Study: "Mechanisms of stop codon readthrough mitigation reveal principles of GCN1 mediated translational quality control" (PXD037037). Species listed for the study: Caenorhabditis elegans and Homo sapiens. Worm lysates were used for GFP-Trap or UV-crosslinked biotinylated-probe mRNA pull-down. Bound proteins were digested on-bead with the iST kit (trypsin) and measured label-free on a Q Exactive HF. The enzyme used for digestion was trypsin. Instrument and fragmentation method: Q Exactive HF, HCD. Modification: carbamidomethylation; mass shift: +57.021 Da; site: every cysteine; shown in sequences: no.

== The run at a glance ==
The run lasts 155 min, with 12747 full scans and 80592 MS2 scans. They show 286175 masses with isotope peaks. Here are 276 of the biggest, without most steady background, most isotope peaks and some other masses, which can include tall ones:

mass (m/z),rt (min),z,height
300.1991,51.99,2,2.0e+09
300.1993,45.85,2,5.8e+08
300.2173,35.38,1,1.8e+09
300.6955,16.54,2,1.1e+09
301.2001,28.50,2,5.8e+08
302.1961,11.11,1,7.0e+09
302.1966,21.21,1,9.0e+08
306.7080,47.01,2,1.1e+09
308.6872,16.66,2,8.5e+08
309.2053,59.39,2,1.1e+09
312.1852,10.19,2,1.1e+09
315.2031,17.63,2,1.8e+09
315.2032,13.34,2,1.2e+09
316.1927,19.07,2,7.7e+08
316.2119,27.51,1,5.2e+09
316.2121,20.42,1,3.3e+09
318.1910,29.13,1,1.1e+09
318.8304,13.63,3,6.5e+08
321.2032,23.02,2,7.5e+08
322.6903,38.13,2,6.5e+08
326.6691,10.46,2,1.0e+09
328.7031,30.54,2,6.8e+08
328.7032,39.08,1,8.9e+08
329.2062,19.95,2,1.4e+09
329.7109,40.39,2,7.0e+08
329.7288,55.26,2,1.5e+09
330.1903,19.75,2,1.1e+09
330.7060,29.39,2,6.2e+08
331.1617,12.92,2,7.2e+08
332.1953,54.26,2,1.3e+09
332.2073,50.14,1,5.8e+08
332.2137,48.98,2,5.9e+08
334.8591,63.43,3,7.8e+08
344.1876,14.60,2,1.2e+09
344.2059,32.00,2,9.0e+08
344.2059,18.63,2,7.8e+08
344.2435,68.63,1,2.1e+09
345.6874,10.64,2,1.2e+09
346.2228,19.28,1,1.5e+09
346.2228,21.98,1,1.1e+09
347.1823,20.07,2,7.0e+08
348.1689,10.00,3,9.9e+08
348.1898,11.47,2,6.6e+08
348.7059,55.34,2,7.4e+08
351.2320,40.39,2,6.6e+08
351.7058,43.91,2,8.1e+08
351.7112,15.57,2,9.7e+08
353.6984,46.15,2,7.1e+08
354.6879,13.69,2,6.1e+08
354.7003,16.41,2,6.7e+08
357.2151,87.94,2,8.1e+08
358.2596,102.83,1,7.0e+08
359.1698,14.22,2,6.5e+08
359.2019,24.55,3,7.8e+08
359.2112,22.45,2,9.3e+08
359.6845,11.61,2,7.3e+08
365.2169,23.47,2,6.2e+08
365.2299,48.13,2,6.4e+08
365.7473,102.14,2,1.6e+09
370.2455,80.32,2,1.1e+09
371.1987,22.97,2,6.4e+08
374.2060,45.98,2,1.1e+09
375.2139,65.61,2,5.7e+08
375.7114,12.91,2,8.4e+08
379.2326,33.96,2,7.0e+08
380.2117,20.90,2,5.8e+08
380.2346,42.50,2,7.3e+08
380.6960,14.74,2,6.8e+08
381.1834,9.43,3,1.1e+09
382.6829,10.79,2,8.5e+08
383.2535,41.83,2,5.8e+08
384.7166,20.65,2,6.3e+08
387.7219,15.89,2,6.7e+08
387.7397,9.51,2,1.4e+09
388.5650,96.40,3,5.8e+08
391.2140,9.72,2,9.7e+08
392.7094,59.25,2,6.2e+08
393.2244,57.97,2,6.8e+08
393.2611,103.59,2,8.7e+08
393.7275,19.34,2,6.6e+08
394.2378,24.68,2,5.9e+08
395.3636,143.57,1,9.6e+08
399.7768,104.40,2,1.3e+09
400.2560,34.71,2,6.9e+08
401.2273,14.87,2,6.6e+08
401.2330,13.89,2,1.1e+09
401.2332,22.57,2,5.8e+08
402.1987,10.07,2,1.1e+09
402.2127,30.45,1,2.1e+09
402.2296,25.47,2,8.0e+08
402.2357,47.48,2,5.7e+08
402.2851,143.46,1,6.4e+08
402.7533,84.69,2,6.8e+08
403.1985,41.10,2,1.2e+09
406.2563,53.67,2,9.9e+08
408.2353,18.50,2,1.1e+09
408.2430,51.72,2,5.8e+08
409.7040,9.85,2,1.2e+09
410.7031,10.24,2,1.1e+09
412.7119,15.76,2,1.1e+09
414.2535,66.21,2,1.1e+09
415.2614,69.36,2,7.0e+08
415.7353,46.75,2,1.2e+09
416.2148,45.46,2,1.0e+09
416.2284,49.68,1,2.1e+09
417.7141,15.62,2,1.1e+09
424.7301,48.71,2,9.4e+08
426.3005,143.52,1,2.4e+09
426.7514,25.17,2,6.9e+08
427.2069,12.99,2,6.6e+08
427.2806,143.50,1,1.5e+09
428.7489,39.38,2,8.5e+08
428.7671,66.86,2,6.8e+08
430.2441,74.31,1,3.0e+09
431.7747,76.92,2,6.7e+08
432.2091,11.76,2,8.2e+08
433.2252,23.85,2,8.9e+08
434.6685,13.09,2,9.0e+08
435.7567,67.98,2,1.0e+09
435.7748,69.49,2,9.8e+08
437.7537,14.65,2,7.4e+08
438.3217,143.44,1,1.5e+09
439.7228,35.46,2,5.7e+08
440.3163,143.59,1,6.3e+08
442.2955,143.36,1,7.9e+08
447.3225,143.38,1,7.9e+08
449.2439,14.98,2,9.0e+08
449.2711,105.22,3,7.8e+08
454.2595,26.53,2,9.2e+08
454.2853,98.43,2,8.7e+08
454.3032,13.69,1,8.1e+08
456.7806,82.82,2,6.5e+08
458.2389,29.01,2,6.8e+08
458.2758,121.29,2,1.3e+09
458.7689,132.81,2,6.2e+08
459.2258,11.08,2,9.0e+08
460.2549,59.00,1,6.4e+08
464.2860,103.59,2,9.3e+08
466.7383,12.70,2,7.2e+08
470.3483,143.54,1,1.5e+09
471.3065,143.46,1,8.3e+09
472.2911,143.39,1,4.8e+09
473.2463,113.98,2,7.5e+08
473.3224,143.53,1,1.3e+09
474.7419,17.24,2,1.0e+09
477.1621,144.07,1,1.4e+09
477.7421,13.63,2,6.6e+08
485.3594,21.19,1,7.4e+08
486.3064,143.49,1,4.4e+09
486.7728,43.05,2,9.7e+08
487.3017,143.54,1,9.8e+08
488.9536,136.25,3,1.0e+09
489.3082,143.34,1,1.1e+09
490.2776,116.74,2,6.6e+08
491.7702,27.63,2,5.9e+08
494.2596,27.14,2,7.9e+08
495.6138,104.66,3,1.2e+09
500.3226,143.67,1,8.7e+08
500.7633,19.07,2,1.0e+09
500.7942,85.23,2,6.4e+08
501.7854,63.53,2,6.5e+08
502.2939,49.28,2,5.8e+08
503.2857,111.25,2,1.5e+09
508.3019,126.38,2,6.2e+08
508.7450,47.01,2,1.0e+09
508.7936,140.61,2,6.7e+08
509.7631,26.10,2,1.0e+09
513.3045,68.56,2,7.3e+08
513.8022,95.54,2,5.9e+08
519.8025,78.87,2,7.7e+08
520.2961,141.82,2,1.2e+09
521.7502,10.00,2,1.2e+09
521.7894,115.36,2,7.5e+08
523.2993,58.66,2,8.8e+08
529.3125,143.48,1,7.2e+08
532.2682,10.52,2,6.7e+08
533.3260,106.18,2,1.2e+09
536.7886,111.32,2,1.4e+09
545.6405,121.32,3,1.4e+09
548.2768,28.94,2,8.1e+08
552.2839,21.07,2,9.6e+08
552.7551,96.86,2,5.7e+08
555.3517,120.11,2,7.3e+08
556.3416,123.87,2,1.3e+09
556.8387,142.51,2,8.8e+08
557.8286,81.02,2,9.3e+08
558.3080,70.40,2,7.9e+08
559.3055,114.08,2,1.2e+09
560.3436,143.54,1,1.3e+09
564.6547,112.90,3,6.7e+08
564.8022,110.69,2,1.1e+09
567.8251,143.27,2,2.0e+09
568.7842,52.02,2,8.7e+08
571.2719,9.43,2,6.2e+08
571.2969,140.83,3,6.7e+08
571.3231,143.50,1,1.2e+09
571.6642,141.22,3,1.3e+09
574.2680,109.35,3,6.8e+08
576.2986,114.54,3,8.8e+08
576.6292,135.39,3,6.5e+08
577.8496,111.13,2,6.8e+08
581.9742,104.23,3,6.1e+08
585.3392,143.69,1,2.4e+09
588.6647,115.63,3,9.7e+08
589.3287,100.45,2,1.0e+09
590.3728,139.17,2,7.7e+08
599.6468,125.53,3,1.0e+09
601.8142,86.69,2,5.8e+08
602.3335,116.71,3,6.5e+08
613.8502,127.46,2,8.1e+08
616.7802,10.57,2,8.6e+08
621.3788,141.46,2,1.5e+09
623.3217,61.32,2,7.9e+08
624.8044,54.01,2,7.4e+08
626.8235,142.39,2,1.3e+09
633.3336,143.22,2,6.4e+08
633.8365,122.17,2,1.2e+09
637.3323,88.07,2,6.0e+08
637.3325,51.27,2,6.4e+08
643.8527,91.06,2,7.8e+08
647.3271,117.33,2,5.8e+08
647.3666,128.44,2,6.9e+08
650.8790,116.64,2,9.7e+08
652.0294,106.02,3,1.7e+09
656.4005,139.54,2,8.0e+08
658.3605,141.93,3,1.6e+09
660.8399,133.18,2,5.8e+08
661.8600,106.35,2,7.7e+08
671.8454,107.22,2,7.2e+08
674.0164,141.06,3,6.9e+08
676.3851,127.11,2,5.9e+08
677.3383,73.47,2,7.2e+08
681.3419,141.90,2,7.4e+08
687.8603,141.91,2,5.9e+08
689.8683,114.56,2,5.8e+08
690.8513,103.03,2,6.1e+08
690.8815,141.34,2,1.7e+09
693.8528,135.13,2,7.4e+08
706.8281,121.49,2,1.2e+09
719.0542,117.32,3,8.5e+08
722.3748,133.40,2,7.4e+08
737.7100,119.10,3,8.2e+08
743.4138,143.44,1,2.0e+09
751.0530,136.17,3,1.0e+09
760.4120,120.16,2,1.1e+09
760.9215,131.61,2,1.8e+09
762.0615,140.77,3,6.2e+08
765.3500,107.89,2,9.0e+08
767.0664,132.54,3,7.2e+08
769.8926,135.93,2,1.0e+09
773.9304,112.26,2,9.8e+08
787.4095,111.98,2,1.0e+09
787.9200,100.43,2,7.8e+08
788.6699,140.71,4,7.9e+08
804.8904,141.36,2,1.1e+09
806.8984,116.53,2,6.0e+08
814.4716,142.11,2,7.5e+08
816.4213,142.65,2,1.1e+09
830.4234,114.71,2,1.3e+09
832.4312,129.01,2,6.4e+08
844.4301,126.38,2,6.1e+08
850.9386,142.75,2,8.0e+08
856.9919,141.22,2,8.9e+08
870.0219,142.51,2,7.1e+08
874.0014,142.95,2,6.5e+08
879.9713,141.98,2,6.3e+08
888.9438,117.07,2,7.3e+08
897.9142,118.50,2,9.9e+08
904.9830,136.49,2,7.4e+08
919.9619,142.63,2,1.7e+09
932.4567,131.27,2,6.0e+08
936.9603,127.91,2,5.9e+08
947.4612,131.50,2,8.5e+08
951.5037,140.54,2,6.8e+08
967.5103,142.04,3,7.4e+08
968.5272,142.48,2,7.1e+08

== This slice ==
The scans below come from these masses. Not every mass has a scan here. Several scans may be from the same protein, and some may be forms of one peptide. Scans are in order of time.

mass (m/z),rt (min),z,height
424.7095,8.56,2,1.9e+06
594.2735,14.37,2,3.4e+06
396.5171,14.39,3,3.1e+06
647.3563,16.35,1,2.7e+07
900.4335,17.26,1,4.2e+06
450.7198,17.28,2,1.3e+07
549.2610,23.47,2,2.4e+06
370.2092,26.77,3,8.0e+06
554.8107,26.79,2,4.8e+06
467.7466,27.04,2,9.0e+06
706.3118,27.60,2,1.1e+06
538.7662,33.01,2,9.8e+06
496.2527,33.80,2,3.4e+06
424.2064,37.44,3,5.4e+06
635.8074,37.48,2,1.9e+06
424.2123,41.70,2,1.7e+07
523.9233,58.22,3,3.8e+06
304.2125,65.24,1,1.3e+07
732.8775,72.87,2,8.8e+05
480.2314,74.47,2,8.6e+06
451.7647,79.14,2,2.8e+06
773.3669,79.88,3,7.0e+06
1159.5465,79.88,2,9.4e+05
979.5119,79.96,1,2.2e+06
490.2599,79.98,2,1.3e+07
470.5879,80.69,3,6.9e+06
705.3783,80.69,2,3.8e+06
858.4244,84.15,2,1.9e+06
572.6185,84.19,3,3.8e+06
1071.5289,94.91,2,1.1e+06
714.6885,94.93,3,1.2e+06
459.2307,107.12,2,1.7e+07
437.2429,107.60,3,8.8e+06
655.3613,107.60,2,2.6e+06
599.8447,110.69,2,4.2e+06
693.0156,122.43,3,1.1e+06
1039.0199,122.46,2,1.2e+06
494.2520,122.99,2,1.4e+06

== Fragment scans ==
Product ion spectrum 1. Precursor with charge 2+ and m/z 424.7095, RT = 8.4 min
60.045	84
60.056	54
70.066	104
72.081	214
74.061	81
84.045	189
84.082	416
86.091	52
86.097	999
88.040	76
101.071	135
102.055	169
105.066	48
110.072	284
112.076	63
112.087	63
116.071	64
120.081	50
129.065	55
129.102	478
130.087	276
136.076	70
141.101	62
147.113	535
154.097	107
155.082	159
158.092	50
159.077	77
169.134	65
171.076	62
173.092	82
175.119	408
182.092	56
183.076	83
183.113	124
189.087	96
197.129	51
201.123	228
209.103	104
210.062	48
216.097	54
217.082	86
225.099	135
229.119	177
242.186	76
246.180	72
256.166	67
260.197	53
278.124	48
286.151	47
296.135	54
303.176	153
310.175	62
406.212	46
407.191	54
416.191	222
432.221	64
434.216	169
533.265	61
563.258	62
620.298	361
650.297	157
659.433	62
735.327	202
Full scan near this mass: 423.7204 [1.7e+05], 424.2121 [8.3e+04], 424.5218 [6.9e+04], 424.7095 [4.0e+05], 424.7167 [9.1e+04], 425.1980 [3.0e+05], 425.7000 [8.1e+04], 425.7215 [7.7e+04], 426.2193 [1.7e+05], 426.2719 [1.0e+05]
Interpreted peaks: 175.119 [y1] | 303.176 [y2] | 432.221 [y3] | 533.265 [y4] | 620.298 [y5] | 735.327 [y6] | 229.119 [b2] | 158.092 [y1-NH3] | 286.151 [y2-NH3] | 201.123 [a2] | 416.191 [precursor-NH3 2+] | 60.045 [S immonium] | 74.061 [T immonium] | 84.045 [E-H2O immonium] | 86.097 [L/I immonium] | 88.040 [D immonium] | 101.071 [Q immonium] | 102.055 [E immonium] | 112.087 [R-NH3 immonium]
ID: LDSTEQR (prob. 99%)

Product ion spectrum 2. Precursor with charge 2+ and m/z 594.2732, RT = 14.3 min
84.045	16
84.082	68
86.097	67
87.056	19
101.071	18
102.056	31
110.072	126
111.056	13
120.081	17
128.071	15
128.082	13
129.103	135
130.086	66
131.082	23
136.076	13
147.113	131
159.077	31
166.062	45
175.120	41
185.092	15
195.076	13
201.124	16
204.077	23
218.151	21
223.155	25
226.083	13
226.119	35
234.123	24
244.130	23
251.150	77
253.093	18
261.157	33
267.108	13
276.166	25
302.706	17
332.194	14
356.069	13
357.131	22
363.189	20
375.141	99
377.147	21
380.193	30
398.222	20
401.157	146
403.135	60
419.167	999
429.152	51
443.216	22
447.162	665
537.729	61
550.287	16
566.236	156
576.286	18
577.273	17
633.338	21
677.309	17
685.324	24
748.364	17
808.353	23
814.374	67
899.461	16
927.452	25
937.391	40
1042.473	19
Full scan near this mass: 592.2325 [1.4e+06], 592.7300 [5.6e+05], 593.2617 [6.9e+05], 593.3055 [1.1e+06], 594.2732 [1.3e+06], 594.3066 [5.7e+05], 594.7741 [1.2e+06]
Interpreted peaks: 147.113 [y1] | 363.189 [y3] | 677.309 [y6] | 808.353 [y7] | 937.391 [y8] | 537.729 [y9 2+] | 251.150 [b2] | 380.193 [b3] | 129.103 [y1-H2O] | 130.086 [y1-NH3] | 223.155 [a2] | 84.045 [E-H2O immonium] | 84.082 [K-NH3 immonium] | 86.097 [L/I immonium] | 101.071 [Q immonium] | 102.056 [E immonium] | 110.072 [H immonium]
ID: LHEMAQDSEK (prob. 99%)

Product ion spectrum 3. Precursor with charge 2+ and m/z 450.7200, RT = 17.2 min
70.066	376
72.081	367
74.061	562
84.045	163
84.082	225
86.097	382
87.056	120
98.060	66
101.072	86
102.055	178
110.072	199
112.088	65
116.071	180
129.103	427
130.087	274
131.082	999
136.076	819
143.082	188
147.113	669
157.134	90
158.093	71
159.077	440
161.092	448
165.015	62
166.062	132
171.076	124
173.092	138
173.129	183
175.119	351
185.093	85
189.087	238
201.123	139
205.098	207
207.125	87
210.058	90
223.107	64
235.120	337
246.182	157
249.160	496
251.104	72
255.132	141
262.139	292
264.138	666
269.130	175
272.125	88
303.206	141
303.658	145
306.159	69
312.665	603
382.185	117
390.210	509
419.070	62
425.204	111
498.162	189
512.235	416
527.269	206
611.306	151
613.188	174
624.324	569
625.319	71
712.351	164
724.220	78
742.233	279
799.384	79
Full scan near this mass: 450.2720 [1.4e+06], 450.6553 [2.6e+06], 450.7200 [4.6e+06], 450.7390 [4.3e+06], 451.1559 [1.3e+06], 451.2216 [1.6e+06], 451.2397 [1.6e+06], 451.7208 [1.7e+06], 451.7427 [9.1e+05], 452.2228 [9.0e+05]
Interpreted peaks: 147.113 [y1] | 262.139 [y2] | 425.204 [y3] | 512.235 [y4] | 611.306 [y5] | 306.159 [y5 2+] | 712.351 [y6] | 799.384 [y7] | 189.087 [b2] | 129.103 [y1-H2O] | 130.087 [y1-NH3] | 171.076 [b2-H2O] | 272.125 [b3-H2O] | 74.061 [a1] | 161.092 [a2] | 72.081 [V immonium] | 84.082 [K-NH3 immonium] | 136.076 [Y immonium]
ID: TSTVSYDK (prob. 99%)

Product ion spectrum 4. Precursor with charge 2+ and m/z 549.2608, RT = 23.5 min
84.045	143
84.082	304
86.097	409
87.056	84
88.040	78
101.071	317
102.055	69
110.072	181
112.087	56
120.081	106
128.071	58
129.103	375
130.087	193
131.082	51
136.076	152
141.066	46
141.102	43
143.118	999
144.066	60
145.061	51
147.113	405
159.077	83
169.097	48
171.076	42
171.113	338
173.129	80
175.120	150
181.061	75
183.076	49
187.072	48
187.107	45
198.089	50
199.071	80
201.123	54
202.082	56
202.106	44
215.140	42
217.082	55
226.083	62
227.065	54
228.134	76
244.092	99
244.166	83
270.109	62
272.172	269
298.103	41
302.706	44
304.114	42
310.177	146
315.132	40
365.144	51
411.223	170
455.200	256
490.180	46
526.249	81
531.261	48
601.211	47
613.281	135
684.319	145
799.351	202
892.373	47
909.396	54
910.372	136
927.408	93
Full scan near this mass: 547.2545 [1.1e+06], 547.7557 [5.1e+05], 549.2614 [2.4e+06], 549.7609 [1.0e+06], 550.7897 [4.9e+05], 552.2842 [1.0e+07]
Interpreted peaks: 147.113 [y1] | 310.177 [y2] | 411.223 [y3] | 526.249 [y4] | 613.281 [y5] | 684.319 [y6] | 799.351 [y7] | 927.408 [y8] | 171.113 [b2] | 129.103 [y1-H2O] | 130.087 [y1-NH3] | 909.396 [y8-H2O] | 910.372 [y8-NH3] | 455.200 [y8-H2O 2+] | 143.118 [a2] | 131.082 [internal AS-CO] | 141.066 [internal AS-H2O] | 159.077 [internal AS] | 187.072 [internal DA] | 199.071 [internal DT-H2O] | 217.082 [internal DT] | 228.134 [internal VQ] | 244.092 [internal QD] | 304.114 [internal SDT] | 315.132 [internal QDA] | 84.045 [Q-NH3 immonium] | 84.082 [K-NH3 immonium] | 88.040 [D immonium] | 101.071 [Q immonium] | 136.076 [Y immonium]
ID: AVQDASDTYK (prob. 99%)

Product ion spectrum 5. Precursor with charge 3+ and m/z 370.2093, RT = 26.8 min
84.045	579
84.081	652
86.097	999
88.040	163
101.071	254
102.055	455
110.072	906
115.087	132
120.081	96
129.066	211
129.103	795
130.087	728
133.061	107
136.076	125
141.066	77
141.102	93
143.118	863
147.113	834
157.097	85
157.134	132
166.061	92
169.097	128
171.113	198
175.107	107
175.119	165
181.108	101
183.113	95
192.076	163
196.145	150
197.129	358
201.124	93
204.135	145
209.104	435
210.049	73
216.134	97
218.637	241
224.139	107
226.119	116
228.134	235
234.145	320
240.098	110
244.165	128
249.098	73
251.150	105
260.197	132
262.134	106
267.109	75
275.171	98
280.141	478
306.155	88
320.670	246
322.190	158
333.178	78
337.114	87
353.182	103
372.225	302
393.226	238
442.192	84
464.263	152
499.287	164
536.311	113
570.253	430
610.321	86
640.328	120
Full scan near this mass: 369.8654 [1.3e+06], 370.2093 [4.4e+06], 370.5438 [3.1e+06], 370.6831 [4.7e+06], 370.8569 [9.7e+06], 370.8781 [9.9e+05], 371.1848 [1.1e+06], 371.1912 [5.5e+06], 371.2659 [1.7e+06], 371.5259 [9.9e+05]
Interpreted peaks: 147.113 [y1] | 260.197 [y2] | 280.141 [b3] | 393.226 [b4] | 464.263 [b5] | 129.103 [y1-H2O] | 130.087 [y1-NH3] | 499.287 [y4-NH3] | 115.087 [a2] | 322.190 [internal AHL] | 84.045 [E-H2O immonium] | 84.081 [K-NH3 immonium] | 86.097 [L/I immonium] | 101.071 [Q immonium] | 102.055 [E immonium] | 110.072 [H immonium]
ID: AAHLAEQQLK (prob. 95%); AHALAEQQLK (prob. 5%)

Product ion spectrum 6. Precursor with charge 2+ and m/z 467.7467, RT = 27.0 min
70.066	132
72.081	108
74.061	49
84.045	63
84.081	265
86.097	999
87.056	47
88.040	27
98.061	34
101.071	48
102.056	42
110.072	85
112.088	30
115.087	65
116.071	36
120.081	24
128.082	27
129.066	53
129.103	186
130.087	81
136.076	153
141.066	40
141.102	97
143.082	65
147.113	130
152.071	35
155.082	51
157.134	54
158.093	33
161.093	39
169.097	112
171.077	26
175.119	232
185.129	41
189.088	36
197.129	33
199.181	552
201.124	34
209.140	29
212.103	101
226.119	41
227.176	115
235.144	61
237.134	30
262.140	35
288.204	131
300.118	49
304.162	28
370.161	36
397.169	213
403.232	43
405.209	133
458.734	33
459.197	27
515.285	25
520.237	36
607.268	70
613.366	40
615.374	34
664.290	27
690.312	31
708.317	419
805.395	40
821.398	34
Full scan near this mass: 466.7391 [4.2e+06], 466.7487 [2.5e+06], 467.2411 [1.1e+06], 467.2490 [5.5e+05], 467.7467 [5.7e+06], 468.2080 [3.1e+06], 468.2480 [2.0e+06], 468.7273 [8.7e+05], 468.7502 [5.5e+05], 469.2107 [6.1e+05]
Interpreted peaks: 175.119 [y1] | 304.162 [y2] | 405.209 [y3] | 520.237 [y4] | 607.268 [y5] | 708.317 [y6] | 821.398 [y7] | 227.176 [b2] | 158.093 [y1-NH3] | 690.312 [y6-H2O] | 199.181 [a2] | 161.093 [internal TS-CO] | 171.077 [internal TS-H2O] | 189.088 [internal TS] | 74.061 [T immonium] | 84.045 [E-H2O immonium] | 86.097 [L/I immonium] | 88.040 [D immonium] | 102.056 [E immonium] | 112.088 [R-NH3 immonium]
ID: LITSDTER (prob. 99%)

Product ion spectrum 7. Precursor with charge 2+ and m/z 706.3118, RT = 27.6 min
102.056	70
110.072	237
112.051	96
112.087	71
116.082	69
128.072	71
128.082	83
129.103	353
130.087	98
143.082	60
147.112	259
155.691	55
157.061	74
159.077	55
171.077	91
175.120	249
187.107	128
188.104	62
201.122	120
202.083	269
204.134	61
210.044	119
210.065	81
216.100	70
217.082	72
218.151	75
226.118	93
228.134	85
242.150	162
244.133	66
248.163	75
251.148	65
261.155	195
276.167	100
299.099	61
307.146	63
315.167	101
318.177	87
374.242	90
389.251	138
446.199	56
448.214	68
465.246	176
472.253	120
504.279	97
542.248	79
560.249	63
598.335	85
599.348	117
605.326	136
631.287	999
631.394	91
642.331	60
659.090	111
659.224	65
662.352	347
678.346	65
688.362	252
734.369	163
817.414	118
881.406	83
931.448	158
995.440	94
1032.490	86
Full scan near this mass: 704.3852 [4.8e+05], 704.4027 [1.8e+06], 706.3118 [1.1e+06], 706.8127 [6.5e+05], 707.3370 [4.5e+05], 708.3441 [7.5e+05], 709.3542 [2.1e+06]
Interpreted peaks: 175.120 [y1] | 276.167 [y2] | 389.251 [y3] | 504.279 [y4] | 605.326 [y5] | 734.369 [y6] | 881.406 [y7] | 995.440 [y8] | 202.083 [b2] | 931.448 [y8-CH4SO] | 299.099 [b3-NH3] | 102.056 [E immonium] | 112.087 [R-NH3 immonium]
ID: SNNTNM[Oxidation]ETDLTR (prob. 99%)

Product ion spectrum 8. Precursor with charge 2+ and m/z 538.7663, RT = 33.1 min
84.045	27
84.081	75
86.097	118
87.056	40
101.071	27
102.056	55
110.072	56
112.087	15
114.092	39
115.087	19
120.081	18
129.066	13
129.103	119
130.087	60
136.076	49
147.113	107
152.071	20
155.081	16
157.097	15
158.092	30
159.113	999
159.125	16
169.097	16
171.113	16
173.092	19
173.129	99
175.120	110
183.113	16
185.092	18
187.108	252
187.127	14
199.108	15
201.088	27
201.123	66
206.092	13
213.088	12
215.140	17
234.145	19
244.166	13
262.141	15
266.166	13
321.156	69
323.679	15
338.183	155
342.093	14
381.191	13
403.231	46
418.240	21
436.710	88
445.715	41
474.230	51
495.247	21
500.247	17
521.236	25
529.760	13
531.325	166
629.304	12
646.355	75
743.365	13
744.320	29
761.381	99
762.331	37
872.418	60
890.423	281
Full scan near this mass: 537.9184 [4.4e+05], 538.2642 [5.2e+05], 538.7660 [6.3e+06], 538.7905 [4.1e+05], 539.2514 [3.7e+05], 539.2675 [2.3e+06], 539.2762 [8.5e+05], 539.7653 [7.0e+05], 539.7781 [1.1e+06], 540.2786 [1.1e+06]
Interpreted peaks: 147.113 [y1] | 262.141 [y2] | 418.240 [y3] | 531.325 [y4] | 266.166 [y4 2+] | 646.355 [y5] | 323.679 [y5 2+] | 761.381 [y6] | 381.191 [y6 2+] | 890.423 [y7] | 445.715 [y7 2+] | 495.247 [y8 2+] | 187.108 [b2] | 129.103 [y1-H2O] | 130.087 [y1-NH3] | 743.365 [y6-H2O] | 872.418 [y7-H2O] | 436.710 [y7-H2O 2+] | 169.097 [b2-H2O] | 159.113 [a2] | 529.760 [precursor-H2O 2+] | 500.247 [internal DDLR] | 84.045 [E-H2O immonium] | 84.081 [K-NH3 immonium] | 86.097 [L/I immonium] | 102.056 [E immonium] | 112.087 [R-NH3 immonium]
ID: SVEDDLRDK (prob. 99%)

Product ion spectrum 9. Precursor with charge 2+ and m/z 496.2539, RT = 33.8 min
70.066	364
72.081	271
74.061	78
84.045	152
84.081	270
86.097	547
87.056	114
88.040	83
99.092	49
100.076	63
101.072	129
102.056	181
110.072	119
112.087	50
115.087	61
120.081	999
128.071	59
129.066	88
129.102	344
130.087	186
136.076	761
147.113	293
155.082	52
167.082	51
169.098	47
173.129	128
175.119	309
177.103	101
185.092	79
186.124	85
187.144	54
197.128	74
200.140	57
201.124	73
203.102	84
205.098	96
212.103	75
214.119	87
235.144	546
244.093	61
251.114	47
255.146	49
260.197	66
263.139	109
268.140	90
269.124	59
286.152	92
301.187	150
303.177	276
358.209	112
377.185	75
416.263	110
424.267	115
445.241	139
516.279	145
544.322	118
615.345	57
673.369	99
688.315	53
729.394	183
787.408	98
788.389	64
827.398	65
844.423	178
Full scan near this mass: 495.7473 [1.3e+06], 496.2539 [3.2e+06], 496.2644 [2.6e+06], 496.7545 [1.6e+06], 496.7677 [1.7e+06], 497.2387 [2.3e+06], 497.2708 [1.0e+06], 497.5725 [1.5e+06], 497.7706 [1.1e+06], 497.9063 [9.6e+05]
Interpreted peaks: 175.119 [y1] | 303.177 [y2] | 416.263 [y3] | 544.322 [y4] | 673.369 [y5] | 787.408 [y6] | 844.423 [y7] | 205.098 [b2] | 286.152 [y2-NH3] | 827.398 [y7-NH3] | 177.103 [a2] | 84.045 [E-H2O immonium] | 86.097 [L/I immonium] | 87.056 [N immonium] | 101.072 [Q immonium] | 102.056 [E immonium] | 112.087 [R-NH3 immonium] | 120.081 [F immonium]
ID: FGNEQIQR (prob. 99%)
Looks chimeric with: YVNVASGPGK, 2+, precursor 496.27. Ions: 147.113 [y1] | 263.139 [b2] | 301.187 [y3] | 358.209 [y4] | 377.185 [b3] | 445.241 [y5] | 516.279 [y6] | 615.345 [y7] | 729.394 [y8]

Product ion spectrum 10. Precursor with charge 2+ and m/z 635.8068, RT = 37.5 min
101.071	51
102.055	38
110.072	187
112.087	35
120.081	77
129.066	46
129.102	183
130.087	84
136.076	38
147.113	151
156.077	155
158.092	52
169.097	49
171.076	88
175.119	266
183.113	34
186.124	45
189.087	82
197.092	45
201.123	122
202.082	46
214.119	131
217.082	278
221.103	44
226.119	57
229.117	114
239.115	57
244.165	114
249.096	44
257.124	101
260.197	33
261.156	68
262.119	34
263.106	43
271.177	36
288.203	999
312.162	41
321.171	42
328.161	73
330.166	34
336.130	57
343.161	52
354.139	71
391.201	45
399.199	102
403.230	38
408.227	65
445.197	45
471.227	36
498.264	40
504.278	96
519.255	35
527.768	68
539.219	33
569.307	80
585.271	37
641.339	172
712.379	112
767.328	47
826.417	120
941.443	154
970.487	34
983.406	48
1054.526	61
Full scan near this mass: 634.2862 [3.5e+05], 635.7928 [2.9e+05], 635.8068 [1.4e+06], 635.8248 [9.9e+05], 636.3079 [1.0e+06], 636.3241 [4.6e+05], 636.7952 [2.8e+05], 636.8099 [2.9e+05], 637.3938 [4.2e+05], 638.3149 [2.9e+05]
Interpreted peaks: 175.119 [y1] | 288.203 [y2] | 403.230 [y3] | 504.278 [y4] | 641.339 [y5] | 321.171 [y5 2+] | 712.379 [y6] | 826.417 [y7] | 941.443 [y8] | 471.227 [y8 2+] | 1054.526 [y9] | 527.768 [y9 2+] | 217.082 [b2] | 330.166 [b3] | 445.197 [b4] | 767.328 [b7] | 983.406 [b9] | 158.092 [y1-NH3] | 271.177 [y2-NH3] | 519.255 [y9-NH3 2+] | 189.087 [a2] | 201.123 [internal DL-CO] | 221.103 [internal HT-H2O] | 229.117 [internal DL] | 239.115 [internal HT] | 336.130 [internal HTD-H2O] | 343.161 [internal LDN] | 354.139 [internal HTD] | 110.072 [H immonium] | 112.087 [R-NH3 immonium]
ID: TDLDNAHTDIR (prob. 99%)

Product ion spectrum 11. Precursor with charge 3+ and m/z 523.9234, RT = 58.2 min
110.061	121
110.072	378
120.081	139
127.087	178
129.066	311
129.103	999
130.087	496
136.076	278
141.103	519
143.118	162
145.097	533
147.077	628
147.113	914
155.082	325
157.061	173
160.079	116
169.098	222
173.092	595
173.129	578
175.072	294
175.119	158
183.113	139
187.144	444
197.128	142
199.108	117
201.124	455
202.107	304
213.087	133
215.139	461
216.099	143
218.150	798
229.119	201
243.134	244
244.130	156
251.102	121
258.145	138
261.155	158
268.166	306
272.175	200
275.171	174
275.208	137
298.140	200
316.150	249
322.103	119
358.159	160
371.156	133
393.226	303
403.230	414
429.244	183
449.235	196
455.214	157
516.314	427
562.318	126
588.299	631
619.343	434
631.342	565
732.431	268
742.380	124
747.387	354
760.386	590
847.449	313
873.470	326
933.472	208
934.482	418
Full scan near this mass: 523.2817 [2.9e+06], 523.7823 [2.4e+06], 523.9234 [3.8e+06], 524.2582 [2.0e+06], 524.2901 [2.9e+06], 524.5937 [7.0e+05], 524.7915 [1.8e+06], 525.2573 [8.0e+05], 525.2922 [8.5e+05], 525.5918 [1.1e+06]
Interpreted peaks: 147.113 [y1] | 218.150 [y2] | 588.299 [y6] | 175.072 [b2] | 129.103 [y1-H2O] | 130.087 [y1-NH3] | 201.124 [y2-NH3] | 316.150 [y3-NH3] | 934.482 [y9-NH3] | 157.061 [b2-H2O] | 147.077 [a2] | 371.156 [internal PSAD] | 110.072 [H immonium]
ID: SSGGGDGTIHIPSADAK (prob. 90%)
Looks chimeric with: LSDLGLSSQK, 2+, precursor 524.29. Ions: 275.171 [y2] | 449.235 [y4] | 562.318 [y5] | 619.343 [y6] | 847.449 [y8]

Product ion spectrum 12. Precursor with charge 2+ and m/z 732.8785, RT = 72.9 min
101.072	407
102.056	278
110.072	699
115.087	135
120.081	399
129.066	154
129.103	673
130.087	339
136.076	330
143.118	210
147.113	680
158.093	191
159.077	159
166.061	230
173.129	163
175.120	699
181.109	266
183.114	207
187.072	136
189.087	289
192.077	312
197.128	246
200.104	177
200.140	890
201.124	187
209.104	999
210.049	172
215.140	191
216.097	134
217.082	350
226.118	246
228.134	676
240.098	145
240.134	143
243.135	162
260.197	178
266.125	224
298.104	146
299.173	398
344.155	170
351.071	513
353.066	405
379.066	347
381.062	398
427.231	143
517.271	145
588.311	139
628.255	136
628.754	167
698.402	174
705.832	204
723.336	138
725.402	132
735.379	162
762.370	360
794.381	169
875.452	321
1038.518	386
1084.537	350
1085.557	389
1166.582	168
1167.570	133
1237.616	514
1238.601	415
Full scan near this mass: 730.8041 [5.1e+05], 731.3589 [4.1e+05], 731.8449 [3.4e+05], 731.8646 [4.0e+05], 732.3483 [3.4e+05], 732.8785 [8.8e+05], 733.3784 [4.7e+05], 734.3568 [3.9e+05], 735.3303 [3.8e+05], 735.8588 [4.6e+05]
Interpreted peaks: 147.113 [y1] | 762.370 [y6] | 875.452 [y7] | 1038.518 [y8] | 1166.582 [y9] | 1237.616 [y10] | 228.134 [b2] | 299.173 [b3] | 427.231 [b4] | 129.103 [y1-H2O] | 130.087 [y1-NH3] | 200.140 [a2] | 101.072 [Q immonium] | 102.056 [E immonium] | 136.076 [Y immonium]
ID: NLAQYLSDEQRK (prob. 99%)

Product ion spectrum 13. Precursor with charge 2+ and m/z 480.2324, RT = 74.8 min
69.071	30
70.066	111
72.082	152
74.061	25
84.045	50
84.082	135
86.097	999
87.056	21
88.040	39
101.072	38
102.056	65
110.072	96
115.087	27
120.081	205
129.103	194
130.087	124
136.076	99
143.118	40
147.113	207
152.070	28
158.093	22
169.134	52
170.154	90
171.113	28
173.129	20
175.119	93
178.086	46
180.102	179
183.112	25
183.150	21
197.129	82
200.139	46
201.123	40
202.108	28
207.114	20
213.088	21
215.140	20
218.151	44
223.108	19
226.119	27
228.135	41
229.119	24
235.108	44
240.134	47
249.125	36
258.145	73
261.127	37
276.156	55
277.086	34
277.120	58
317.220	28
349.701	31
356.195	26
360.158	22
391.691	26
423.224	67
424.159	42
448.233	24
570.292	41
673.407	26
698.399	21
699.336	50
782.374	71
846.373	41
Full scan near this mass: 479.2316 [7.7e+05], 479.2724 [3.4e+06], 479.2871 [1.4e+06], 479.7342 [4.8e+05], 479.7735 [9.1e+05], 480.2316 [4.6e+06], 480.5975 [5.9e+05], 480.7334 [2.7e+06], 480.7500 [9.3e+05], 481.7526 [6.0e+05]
Interpreted peaks: 147.113 [y1] | 276.156 [y2] | 423.224 [y3] | 570.292 [y4] | 699.336 [y5] | 846.373 [y6] | 261.127 [b2] | 129.103 [y1-H2O] | 130.087 [y1-NH3] | 258.145 [y2-H2O] | 782.374 [y6-CH4SO] | 197.129 [b2-CH4SO] | 448.233 [precursor-CH4SO 2+] | 249.125 [internal EF-CO] | 277.086 [internal M[Oxidation]E] | 277.120 [internal EF] | 84.045 [E-H2O immonium] | 84.082 [K-NH3 immonium] | 86.097 [L/I immonium] | 102.056 [E immonium] | 120.081 [F immonium]
ID: IM[Oxidation]EFFEK (prob. 99%)

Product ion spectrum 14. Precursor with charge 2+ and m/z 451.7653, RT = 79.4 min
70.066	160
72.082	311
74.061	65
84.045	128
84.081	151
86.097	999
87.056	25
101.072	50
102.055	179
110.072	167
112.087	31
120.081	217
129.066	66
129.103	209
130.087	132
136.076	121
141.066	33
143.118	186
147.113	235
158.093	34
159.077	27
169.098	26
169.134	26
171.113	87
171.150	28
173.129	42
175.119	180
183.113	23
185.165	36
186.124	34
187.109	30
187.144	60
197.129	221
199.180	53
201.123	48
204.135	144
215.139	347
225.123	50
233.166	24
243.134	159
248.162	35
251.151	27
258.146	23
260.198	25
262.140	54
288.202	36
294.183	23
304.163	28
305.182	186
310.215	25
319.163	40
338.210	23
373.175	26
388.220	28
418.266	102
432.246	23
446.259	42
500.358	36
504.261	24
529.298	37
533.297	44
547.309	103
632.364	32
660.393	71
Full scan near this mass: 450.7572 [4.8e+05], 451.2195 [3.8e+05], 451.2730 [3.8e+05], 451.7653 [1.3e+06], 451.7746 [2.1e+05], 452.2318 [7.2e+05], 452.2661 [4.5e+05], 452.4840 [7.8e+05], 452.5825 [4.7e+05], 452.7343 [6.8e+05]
Interpreted peaks: 147.113 [y1] | 204.135 [y2] | 305.182 [y3] | 418.266 [y4] | 547.309 [y5] | 660.393 [y6] | 243.134 [b2] | 129.103 [y1-H2O] | 130.087 [y1-NH3] | 186.124 [y2-H2O] | 187.109 [y2-NH3] | 201.123 [y4-NH3 2+] | 529.298 [y5-H2O] | 225.123 [b2-H2O] | 338.210 [b3-H2O] | 102.055 [a1] | 215.139 [a2] | 141.066 [internal TG-H2O] | 159.077 [internal TG] | 74.061 [T immonium] | 84.045 [E-H2O immonium] | 84.081 [K-NH3 immonium] | 86.097 [L/I immonium]
ID: ELLEITGK (prob. 99%)

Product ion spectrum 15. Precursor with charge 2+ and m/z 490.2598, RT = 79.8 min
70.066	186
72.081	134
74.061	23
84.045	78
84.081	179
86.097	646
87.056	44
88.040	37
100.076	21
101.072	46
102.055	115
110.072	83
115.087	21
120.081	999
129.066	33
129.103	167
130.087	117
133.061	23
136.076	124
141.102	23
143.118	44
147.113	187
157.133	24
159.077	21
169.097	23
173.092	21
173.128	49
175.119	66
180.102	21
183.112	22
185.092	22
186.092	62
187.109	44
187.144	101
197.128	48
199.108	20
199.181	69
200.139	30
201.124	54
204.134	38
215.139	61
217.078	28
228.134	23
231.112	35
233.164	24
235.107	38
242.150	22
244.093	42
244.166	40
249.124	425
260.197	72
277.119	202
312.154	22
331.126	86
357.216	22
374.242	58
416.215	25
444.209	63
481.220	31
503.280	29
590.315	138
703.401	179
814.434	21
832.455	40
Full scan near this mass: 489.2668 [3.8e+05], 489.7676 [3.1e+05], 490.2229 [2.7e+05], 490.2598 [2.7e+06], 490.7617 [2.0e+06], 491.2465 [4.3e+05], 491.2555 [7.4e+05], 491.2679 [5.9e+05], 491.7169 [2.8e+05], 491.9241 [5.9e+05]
Interpreted peaks: 147.113 [y1] | 260.197 [y2] | 374.242 [y3] | 503.280 [y4] | 590.315 [y5] | 703.401 [y6] | 277.119 [b2] | 129.103 [y1-H2O] | 130.087 [y1-NH3] | 357.216 [y3-NH3] | 814.434 [y7-H2O] | 249.124 [a2] | 173.128 [internal IS-CO] | 183.112 [internal IS-H2O] | 200.139 [internal NL-CO] | 201.124 [internal IS] | 228.134 [internal NL] | 244.093 [internal EN] | 331.126 [internal SEN] | 444.209 [internal ISEN] | 84.045 [E-H2O immonium] | 84.081 [K-NH3 immonium] | 86.097 [L/I immonium] | 87.056 [N immonium] | 102.055 [E immonium] | 120.081 [F immonium]
ID: FEISENLK (prob. 99%)

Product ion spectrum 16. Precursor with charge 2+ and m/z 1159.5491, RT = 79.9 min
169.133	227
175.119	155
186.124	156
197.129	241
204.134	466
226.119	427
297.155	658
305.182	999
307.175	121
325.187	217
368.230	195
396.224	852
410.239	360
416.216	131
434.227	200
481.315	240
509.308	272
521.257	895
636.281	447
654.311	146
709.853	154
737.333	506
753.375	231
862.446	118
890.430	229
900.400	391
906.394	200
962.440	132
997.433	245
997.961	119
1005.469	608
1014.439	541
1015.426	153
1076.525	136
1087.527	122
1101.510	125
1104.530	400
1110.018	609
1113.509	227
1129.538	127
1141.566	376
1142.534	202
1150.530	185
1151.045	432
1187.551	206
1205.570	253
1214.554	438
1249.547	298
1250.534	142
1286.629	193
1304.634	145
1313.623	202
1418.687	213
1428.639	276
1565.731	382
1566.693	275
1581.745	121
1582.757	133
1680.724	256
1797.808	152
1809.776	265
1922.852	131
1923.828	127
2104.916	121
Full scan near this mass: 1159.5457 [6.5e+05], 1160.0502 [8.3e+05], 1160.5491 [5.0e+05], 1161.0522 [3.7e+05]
Interpreted peaks: 204.134 [y2] | 305.182 [y3] | 434.227 [y4] | 521.257 [y5] | 636.281 [y6] | 737.333 [y7] | 900.400 [y8] | 1014.439 [y9] | 1113.509 [y10] | 1214.554 [y11] | 1313.623 [y12] | 1428.639 [y13] | 1565.731 [y14] | 1680.724 [y15] | 1809.776 [y16] | 1922.852 [y17] | 997.433 [y18 2+] | 1110.018 [y20 2+] | 197.129 [b2] | 325.187 [b3] | 396.224 [b4] | 509.308 [b5] | 753.375 [b7] | 890.430 [b8] | 1005.469 [b9] | 1104.530 [b10] | 1205.570 [b11] | 1304.634 [b12] | 1418.687 [b13] | 709.853 [b13 2+] | 1581.745 [b14] | 1797.808 [b16] | 186.124 [y2-H2O] | 416.216 [y4-H2O] | 2104.916 [y19-NH3] | 1101.510 [y20-NH3 2+] | 307.175 [b3-H2O] | 1187.551 [b11-H2O] | 1286.629 [b12-H2O] | 169.133 [a2] | 368.230 [a4] | 481.315 [a5] | 862.446 [a8] | 1150.530 [precursor-H2O 2+] | 1151.045 [precursor-NH3 2+] | 226.119 [internal PQ] | 297.155 [internal PQA] | 410.239 [internal PQAI] | 654.311 [internal PQAIED] | 1582.757 [b14 13C]
ID: VPQAIEDHDVTVNYTDSETGK (prob. 99%)

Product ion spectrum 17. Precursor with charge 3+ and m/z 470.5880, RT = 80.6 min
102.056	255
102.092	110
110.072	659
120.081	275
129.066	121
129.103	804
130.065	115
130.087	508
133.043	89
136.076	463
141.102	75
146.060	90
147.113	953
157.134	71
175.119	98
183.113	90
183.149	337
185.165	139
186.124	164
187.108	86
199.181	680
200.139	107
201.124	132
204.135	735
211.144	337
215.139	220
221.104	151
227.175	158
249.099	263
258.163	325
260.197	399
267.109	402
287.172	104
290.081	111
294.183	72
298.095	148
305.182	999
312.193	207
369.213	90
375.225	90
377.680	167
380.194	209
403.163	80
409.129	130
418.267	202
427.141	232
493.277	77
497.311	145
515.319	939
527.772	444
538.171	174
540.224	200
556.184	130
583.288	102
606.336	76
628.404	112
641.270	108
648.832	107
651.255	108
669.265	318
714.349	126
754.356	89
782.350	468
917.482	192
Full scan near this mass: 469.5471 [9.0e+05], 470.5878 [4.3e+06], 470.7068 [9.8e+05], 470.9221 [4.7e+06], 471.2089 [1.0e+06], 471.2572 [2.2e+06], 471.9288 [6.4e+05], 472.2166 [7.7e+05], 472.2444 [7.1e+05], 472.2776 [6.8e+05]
Interpreted peaks: 147.113 [y1] | 204.135 [y2] | 305.182 [y3] | 418.267 [y4] | 515.319 [y5] | 258.163 [y5 2+] | 628.404 [y6] | 917.482 [y8] | 527.772 [y9 2+] | 648.832 [y11 2+] | 227.175 [b2] | 493.277 [b4] | 782.350 [b6] | 129.103 [y1-H2O] | 130.087 [y1-NH3] | 186.124 [y2-H2O] | 187.108 [y2-NH3] | 287.172 [y3-H2O] | 201.124 [y4-NH3 2+] | 497.311 [y5-H2O] | 583.288 [y10-H2O 2+] | 199.181 [a2] | 754.356 [a6] | 183.149 [internal LP-CO] | 211.144 [internal LP] | 215.139 [internal LT] | 249.099 [internal EH-H2O] | 267.109 [internal EH] | 290.081 [internal CE] | 294.183 [internal PLT-H2O] | 298.095 [internal HC] | 312.193 [internal PLT] | 369.213 [internal PLTG] | 380.194 [internal LEH] | 403.163 [internal CEL] | 409.129 [internal EHC-H2O] | 427.141 [internal EHC] | 540.224 [internal LEHC] | 556.184 [internal EHCE] | 102.056 [E immonium] | 110.072 [H immonium] | 133.043 [C(cam) immonium]
ID: ILEHCELPLTGK (prob. 99%)

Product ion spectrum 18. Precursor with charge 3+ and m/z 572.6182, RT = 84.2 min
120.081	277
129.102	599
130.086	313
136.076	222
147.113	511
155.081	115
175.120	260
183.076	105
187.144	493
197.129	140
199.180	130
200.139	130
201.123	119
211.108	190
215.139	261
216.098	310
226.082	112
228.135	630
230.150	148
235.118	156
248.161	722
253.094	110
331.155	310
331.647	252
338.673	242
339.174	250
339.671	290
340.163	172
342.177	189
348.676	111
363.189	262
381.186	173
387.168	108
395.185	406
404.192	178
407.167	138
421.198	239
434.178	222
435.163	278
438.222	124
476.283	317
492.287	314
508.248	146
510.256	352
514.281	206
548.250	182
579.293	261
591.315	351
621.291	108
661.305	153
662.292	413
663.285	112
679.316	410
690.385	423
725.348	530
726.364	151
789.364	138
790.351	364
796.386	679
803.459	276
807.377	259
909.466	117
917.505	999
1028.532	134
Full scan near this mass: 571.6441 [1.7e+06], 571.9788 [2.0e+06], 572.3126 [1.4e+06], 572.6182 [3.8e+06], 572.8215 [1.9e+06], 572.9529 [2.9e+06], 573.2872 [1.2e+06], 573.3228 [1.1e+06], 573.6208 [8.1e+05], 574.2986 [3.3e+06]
Interpreted peaks: 147.113 [y1] | 248.161 [y2] | 363.189 [y3] | 510.256 [y4] | 725.348 [y6] | 796.386 [y7] | 909.466 [y8] | 679.316 [b6] | 340.163 [b6 2+] | 807.377 [b7] | 404.192 [b7 2+] | 129.102 [y1-H2O] | 130.086 [y1-NH3] | 230.150 [y2-H2O] | 621.291 [y5-NH3] | 183.076 [b2-NH3] | 434.178 [b4-H2O] | 435.163 [b4-NH3] | 548.250 [b5-NH3] | 661.305 [b6-H2O] | 662.292 [b6-NH3] | 331.155 [b6-H2O 2+] | 331.647 [b6-NH3 2+] | 789.364 [b7-H2O] | 790.351 [b7-NH3] | 395.185 [b7-H2O 2+] | 216.098 [internal SQ] | 253.094 [internal DH] | 120.081 [F immonium]
ID: QADHLNQLASQFDTK (prob. 99%)
Looks chimeric with: VQNLVDLTSR, 2+, precursor 572.82. Ions: 175.120 [y1] | 228.135 [b2] | 342.177 [b3] | 476.283 [y4] | 591.315 [y5] | 690.385 [y6] | 803.459 [y7] | 917.505 [y8]

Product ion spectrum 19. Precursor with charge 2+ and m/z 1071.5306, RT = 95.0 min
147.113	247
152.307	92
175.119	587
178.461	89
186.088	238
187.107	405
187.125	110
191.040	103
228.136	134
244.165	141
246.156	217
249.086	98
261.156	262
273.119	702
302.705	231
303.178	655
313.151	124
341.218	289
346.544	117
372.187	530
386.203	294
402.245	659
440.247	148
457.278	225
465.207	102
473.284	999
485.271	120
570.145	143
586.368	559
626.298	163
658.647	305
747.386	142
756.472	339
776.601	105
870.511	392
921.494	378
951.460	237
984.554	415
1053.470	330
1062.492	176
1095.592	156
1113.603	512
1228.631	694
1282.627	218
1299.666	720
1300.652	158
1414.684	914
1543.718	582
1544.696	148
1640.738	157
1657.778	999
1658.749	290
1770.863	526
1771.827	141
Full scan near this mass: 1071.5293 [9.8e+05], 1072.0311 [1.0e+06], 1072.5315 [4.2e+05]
Interpreted peaks: 175.119 [y1] | 303.178 [y2] | 402.245 [y3] | 473.284 [y4] | 586.368 [y5] | 756.472 [y7] | 870.511 [y8] | 984.554 [y9] | 1113.603 [y10] | 1228.631 [y11] | 1299.666 [y12] | 1414.684 [y13] | 1543.718 [y14] | 1657.778 [y15] | 1770.863 [y16] | 187.107 [b2] | 372.187 [b4] | 485.271 [b5] | 1095.592 [y10-H2O] | 1282.627 [y12-NH3] | 1640.738 [y15-NH3] | 457.278 [a5] | 186.088 [internal GQ] | 228.136 [internal LN] | 273.119 [internal SGQ] | 386.203 [internal SGQL]
ID: VSGQLNEDADENNGLLAVQR (prob. 99%)

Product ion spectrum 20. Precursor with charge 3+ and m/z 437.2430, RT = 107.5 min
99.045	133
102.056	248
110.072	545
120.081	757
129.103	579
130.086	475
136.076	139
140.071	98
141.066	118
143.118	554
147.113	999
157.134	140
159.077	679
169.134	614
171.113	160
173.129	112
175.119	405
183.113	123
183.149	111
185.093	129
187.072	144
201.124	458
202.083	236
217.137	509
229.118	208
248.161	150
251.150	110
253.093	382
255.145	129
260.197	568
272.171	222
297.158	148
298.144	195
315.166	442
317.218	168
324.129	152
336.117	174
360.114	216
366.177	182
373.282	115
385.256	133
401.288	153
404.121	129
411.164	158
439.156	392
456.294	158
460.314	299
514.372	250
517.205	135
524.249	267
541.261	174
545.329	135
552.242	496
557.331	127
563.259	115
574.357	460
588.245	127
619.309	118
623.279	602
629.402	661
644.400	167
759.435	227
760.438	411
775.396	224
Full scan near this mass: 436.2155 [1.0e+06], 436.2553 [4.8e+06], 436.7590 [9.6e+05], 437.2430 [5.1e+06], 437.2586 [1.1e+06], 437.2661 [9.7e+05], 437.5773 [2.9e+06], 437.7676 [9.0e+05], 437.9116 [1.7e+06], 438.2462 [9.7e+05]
Interpreted peaks: 147.113 [y1] | 260.197 [y2] | 373.282 [y3] | 460.314 [y4] | 574.357 [y5] | 187.072 [b2] | 439.156 [b4] | 552.242 [b5] | 623.279 [b6] | 129.103 [y1-H2O] | 130.086 [y1-NH3] | 557.331 [y5-NH3] | 159.077 [a2] | 411.164 [a4] | 524.249 [a5] | 297.158 [internal INS-H2O] | 315.166 [internal INS] | 324.129 [internal ADH] | 366.177 [internal DHL] | 110.072 [H immonium]
ID: DADHLAINSLIK (prob. 98%)

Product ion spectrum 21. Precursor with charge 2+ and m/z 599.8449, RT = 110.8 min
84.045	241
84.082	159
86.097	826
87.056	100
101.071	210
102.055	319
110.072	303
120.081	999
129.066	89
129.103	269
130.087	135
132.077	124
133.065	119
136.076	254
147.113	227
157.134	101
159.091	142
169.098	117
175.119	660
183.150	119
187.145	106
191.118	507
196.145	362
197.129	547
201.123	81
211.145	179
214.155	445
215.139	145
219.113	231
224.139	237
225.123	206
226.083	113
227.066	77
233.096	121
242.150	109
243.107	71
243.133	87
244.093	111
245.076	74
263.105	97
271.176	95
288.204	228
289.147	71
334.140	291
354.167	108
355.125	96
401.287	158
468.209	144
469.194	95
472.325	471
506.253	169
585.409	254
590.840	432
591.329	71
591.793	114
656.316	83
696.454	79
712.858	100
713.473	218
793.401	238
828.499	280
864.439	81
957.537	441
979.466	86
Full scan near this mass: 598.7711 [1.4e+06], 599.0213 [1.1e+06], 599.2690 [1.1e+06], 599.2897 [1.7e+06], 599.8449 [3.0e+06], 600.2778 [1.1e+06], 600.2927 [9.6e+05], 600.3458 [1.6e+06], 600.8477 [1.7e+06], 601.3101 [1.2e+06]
Interpreted peaks: 175.119 [y1] | 288.204 [y2] | 401.287 [y3] | 472.325 [y4] | 585.409 [y5] | 713.473 [y6] | 828.499 [y7] | 957.537 [y8] | 242.150 [b2] | 271.176 [y2-NH3] | 224.139 [b2-H2O] | 225.123 [b2-NH3] | 354.167 [b3-NH3] | 468.209 [b4-H2O] | 469.194 [b4-NH3] | 101.071 [a1] | 214.155 [a2] | 590.840 [precursor-H2O 2+] | 591.329 [precursor-NH3 2+] | 215.139 [internal LE-CO] | 227.066 [internal ED-H2O] | 243.133 [internal LE] | 244.093 [internal DQ] | 245.076 [internal ED] | 84.045 [E-H2O immonium] | 86.097 [L/I immonium] | 102.055 [E immonium]
ID: QLEDQIAILR (prob. 99%)

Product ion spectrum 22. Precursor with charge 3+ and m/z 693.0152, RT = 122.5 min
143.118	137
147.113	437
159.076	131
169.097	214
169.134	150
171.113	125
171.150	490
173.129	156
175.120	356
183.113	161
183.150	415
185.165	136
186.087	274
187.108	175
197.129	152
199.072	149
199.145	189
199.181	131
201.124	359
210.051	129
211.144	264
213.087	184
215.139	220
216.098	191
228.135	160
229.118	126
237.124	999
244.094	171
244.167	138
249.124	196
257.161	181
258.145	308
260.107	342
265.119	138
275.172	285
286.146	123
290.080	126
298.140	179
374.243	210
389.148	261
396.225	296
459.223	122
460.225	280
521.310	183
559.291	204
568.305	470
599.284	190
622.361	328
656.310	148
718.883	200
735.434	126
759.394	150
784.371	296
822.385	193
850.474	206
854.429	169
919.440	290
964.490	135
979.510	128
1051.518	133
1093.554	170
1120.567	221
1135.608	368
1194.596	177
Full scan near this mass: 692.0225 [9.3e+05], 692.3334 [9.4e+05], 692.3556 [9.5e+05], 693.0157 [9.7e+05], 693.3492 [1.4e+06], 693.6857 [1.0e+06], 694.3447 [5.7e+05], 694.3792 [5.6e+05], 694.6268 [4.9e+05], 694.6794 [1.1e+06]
Interpreted peaks: 147.113 [y1] | 275.172 [y2] | 374.243 [y3] | 521.310 [y4] | 622.361 [y5] | 735.434 [y6] | 850.474 [y7] | 979.510 [y8] | 1093.554 [y9] | 1194.596 [y10] | 260.107 [b2] | 389.148 [b3] | 599.284 [b5] | 656.310 [b6] | 784.371 [b7] | 257.161 [y2-H2O] | 258.145 [y2-NH3] | 396.225 [internal PIGQ]
ID: VCEPIGQVTNEDITFVQK (prob. 99%)

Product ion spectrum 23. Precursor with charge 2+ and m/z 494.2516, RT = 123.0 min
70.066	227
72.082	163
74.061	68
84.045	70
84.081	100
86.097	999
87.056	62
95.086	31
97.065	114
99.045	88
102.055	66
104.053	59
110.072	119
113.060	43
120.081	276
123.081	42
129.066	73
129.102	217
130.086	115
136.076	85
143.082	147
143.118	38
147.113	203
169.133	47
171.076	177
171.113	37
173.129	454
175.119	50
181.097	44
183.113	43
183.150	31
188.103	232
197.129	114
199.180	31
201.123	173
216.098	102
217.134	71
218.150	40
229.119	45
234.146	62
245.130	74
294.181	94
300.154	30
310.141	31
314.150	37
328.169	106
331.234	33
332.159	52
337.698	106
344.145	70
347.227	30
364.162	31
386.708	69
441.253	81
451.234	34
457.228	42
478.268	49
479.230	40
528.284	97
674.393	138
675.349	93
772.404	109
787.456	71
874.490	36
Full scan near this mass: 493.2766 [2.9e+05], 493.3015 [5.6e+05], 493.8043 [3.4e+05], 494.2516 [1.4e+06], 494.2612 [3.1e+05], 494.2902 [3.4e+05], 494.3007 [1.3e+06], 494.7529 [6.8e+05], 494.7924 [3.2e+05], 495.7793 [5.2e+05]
Interpreted peaks: 147.113 [y1] | 294.181 [y2] | 441.253 [y3] | 528.284 [y4] | 675.349 [y5] | 772.404 [y6] | 386.708 [y6 2+] | 216.098 [b2] | 129.102 [y1-H2O] | 130.086 [y1-NH3] | 87.056 [a1] | 188.103 [a2] | 314.150 [internal PFS-H2O] | 332.159 [internal PFS] | 479.230 [internal PFSF] | 70.066 [P immonium] | 74.061 [T immonium] | 84.081 [K-NH3 immonium] | 120.081 [F immonium]
ID: NTPFSFFK (prob. 99%)

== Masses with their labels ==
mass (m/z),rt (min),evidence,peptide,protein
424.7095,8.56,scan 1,LDSTEQR,lfi-1
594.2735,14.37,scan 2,LHEMAQDSEK,lfi-1
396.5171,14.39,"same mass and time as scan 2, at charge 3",LHEMAQDSEK,lfi-1
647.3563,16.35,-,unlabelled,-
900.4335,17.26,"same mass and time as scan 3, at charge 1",TSTVSYDK,Translocon-associated protein subunit beta (Q21352)
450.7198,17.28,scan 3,TSTVSYDK,Translocon-associated protein subunit beta (Q21352)
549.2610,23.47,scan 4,AVQDASDTYK,Transmembrane protein 222 (Q9N5M3)
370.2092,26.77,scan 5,AAHLAEQQLK,lfi-1
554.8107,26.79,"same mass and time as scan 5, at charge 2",AAHLAEQQLK,lfi-1
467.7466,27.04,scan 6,LITSDTER,lfi-1
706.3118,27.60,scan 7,SNNTNM[Oxidation]ETDLTR,lfi-1
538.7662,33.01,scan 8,SVEDDLRDK,lfi-1
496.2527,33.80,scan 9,FGNEQIQR,lfi-1
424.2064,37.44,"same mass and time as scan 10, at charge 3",TDLDNAHTDIR,lfi-1
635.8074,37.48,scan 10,TDLDNAHTDIR,lfi-1
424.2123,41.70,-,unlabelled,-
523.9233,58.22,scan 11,SSGGGDGTIHIPSADAK,lfi-1
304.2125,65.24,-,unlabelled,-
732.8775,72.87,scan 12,NLAQYLSDEQRK,lfi-1
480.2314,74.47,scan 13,IM[Oxidation]EFFEK,vha-8
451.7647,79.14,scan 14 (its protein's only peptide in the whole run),ELLEITGK,pitr-1 (rests on one peptide)
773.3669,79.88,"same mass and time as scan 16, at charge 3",VPQAIEDHDVTVNYTDSETGK,Translocon-associated protein subunit beta (Q21352)
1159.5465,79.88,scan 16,VPQAIEDHDVTVNYTDSETGK,Translocon-associated protein subunit beta (Q21352)
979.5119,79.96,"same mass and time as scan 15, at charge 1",FEISENLK,C05C10.3
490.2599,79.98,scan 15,FEISENLK,C05C10.3
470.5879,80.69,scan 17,ILEHCELPLTGK,C05C10.3
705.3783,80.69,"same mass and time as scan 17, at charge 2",ILEHCELPLTGK,C05C10.3
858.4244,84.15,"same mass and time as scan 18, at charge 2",QADHLNQLASQFDTK,lfi-1
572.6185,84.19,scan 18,QADHLNQLASQFDTK,lfi-1
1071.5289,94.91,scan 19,VSGQLNEDADENNGLLAVQR,unc-52
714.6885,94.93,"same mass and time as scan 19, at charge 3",VSGQLNEDADENNGLLAVQR,unc-52
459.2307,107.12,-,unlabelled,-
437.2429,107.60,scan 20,DADHLAINSLIK,otub-1
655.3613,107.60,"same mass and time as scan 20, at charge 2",DADHLAINSLIK,otub-1
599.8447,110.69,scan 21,QLEDQIAILR,lfi-1
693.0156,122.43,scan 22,VCEPIGQVTNEDITFVQK,unc-52
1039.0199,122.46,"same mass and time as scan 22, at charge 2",VCEPIGQVTNEDITFVQK,unc-52
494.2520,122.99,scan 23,NTPFSFFK,unc-52

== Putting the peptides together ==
- Scans 1, 2, 5, 6, 7, 8, 9, 10, 11, 12, 18 and 21: 12 peptides of Rootletin-like coiled-coil domain-containing protein (lfi-1, H2L0I4). These scans cover residues 78-94, 379-390, 562-571, 823-832, 1239-1247, 1418-1429, 1468-1482, 1497-1504, 1520-1527, 1571-1577, 1852-1862 and 2204-2213 of its 2392 residues.
- Scans 3 and 16: 2 peptides of Translocon-associated protein subunit beta (CELE_K08F4.3, Q21352). These scans cover residues 97-117 and 121-128 of its 182 residues.
- Scans 15 and 17: 2 peptides of Probable succinyl-CoA:3-ketoacid coenzyme A transferase, mitochondrial (C05C10.3, Q09450). These scans cover residues 450-461 and 504-511 of its 521 residues.
- Scans 19, 22 and 23: 3 peptides of Basement membrane proteoglycan (unc-52, Q06561). These scans cover residues 475-482, 1108-1125 and 1633-1652 of its 3375 residues.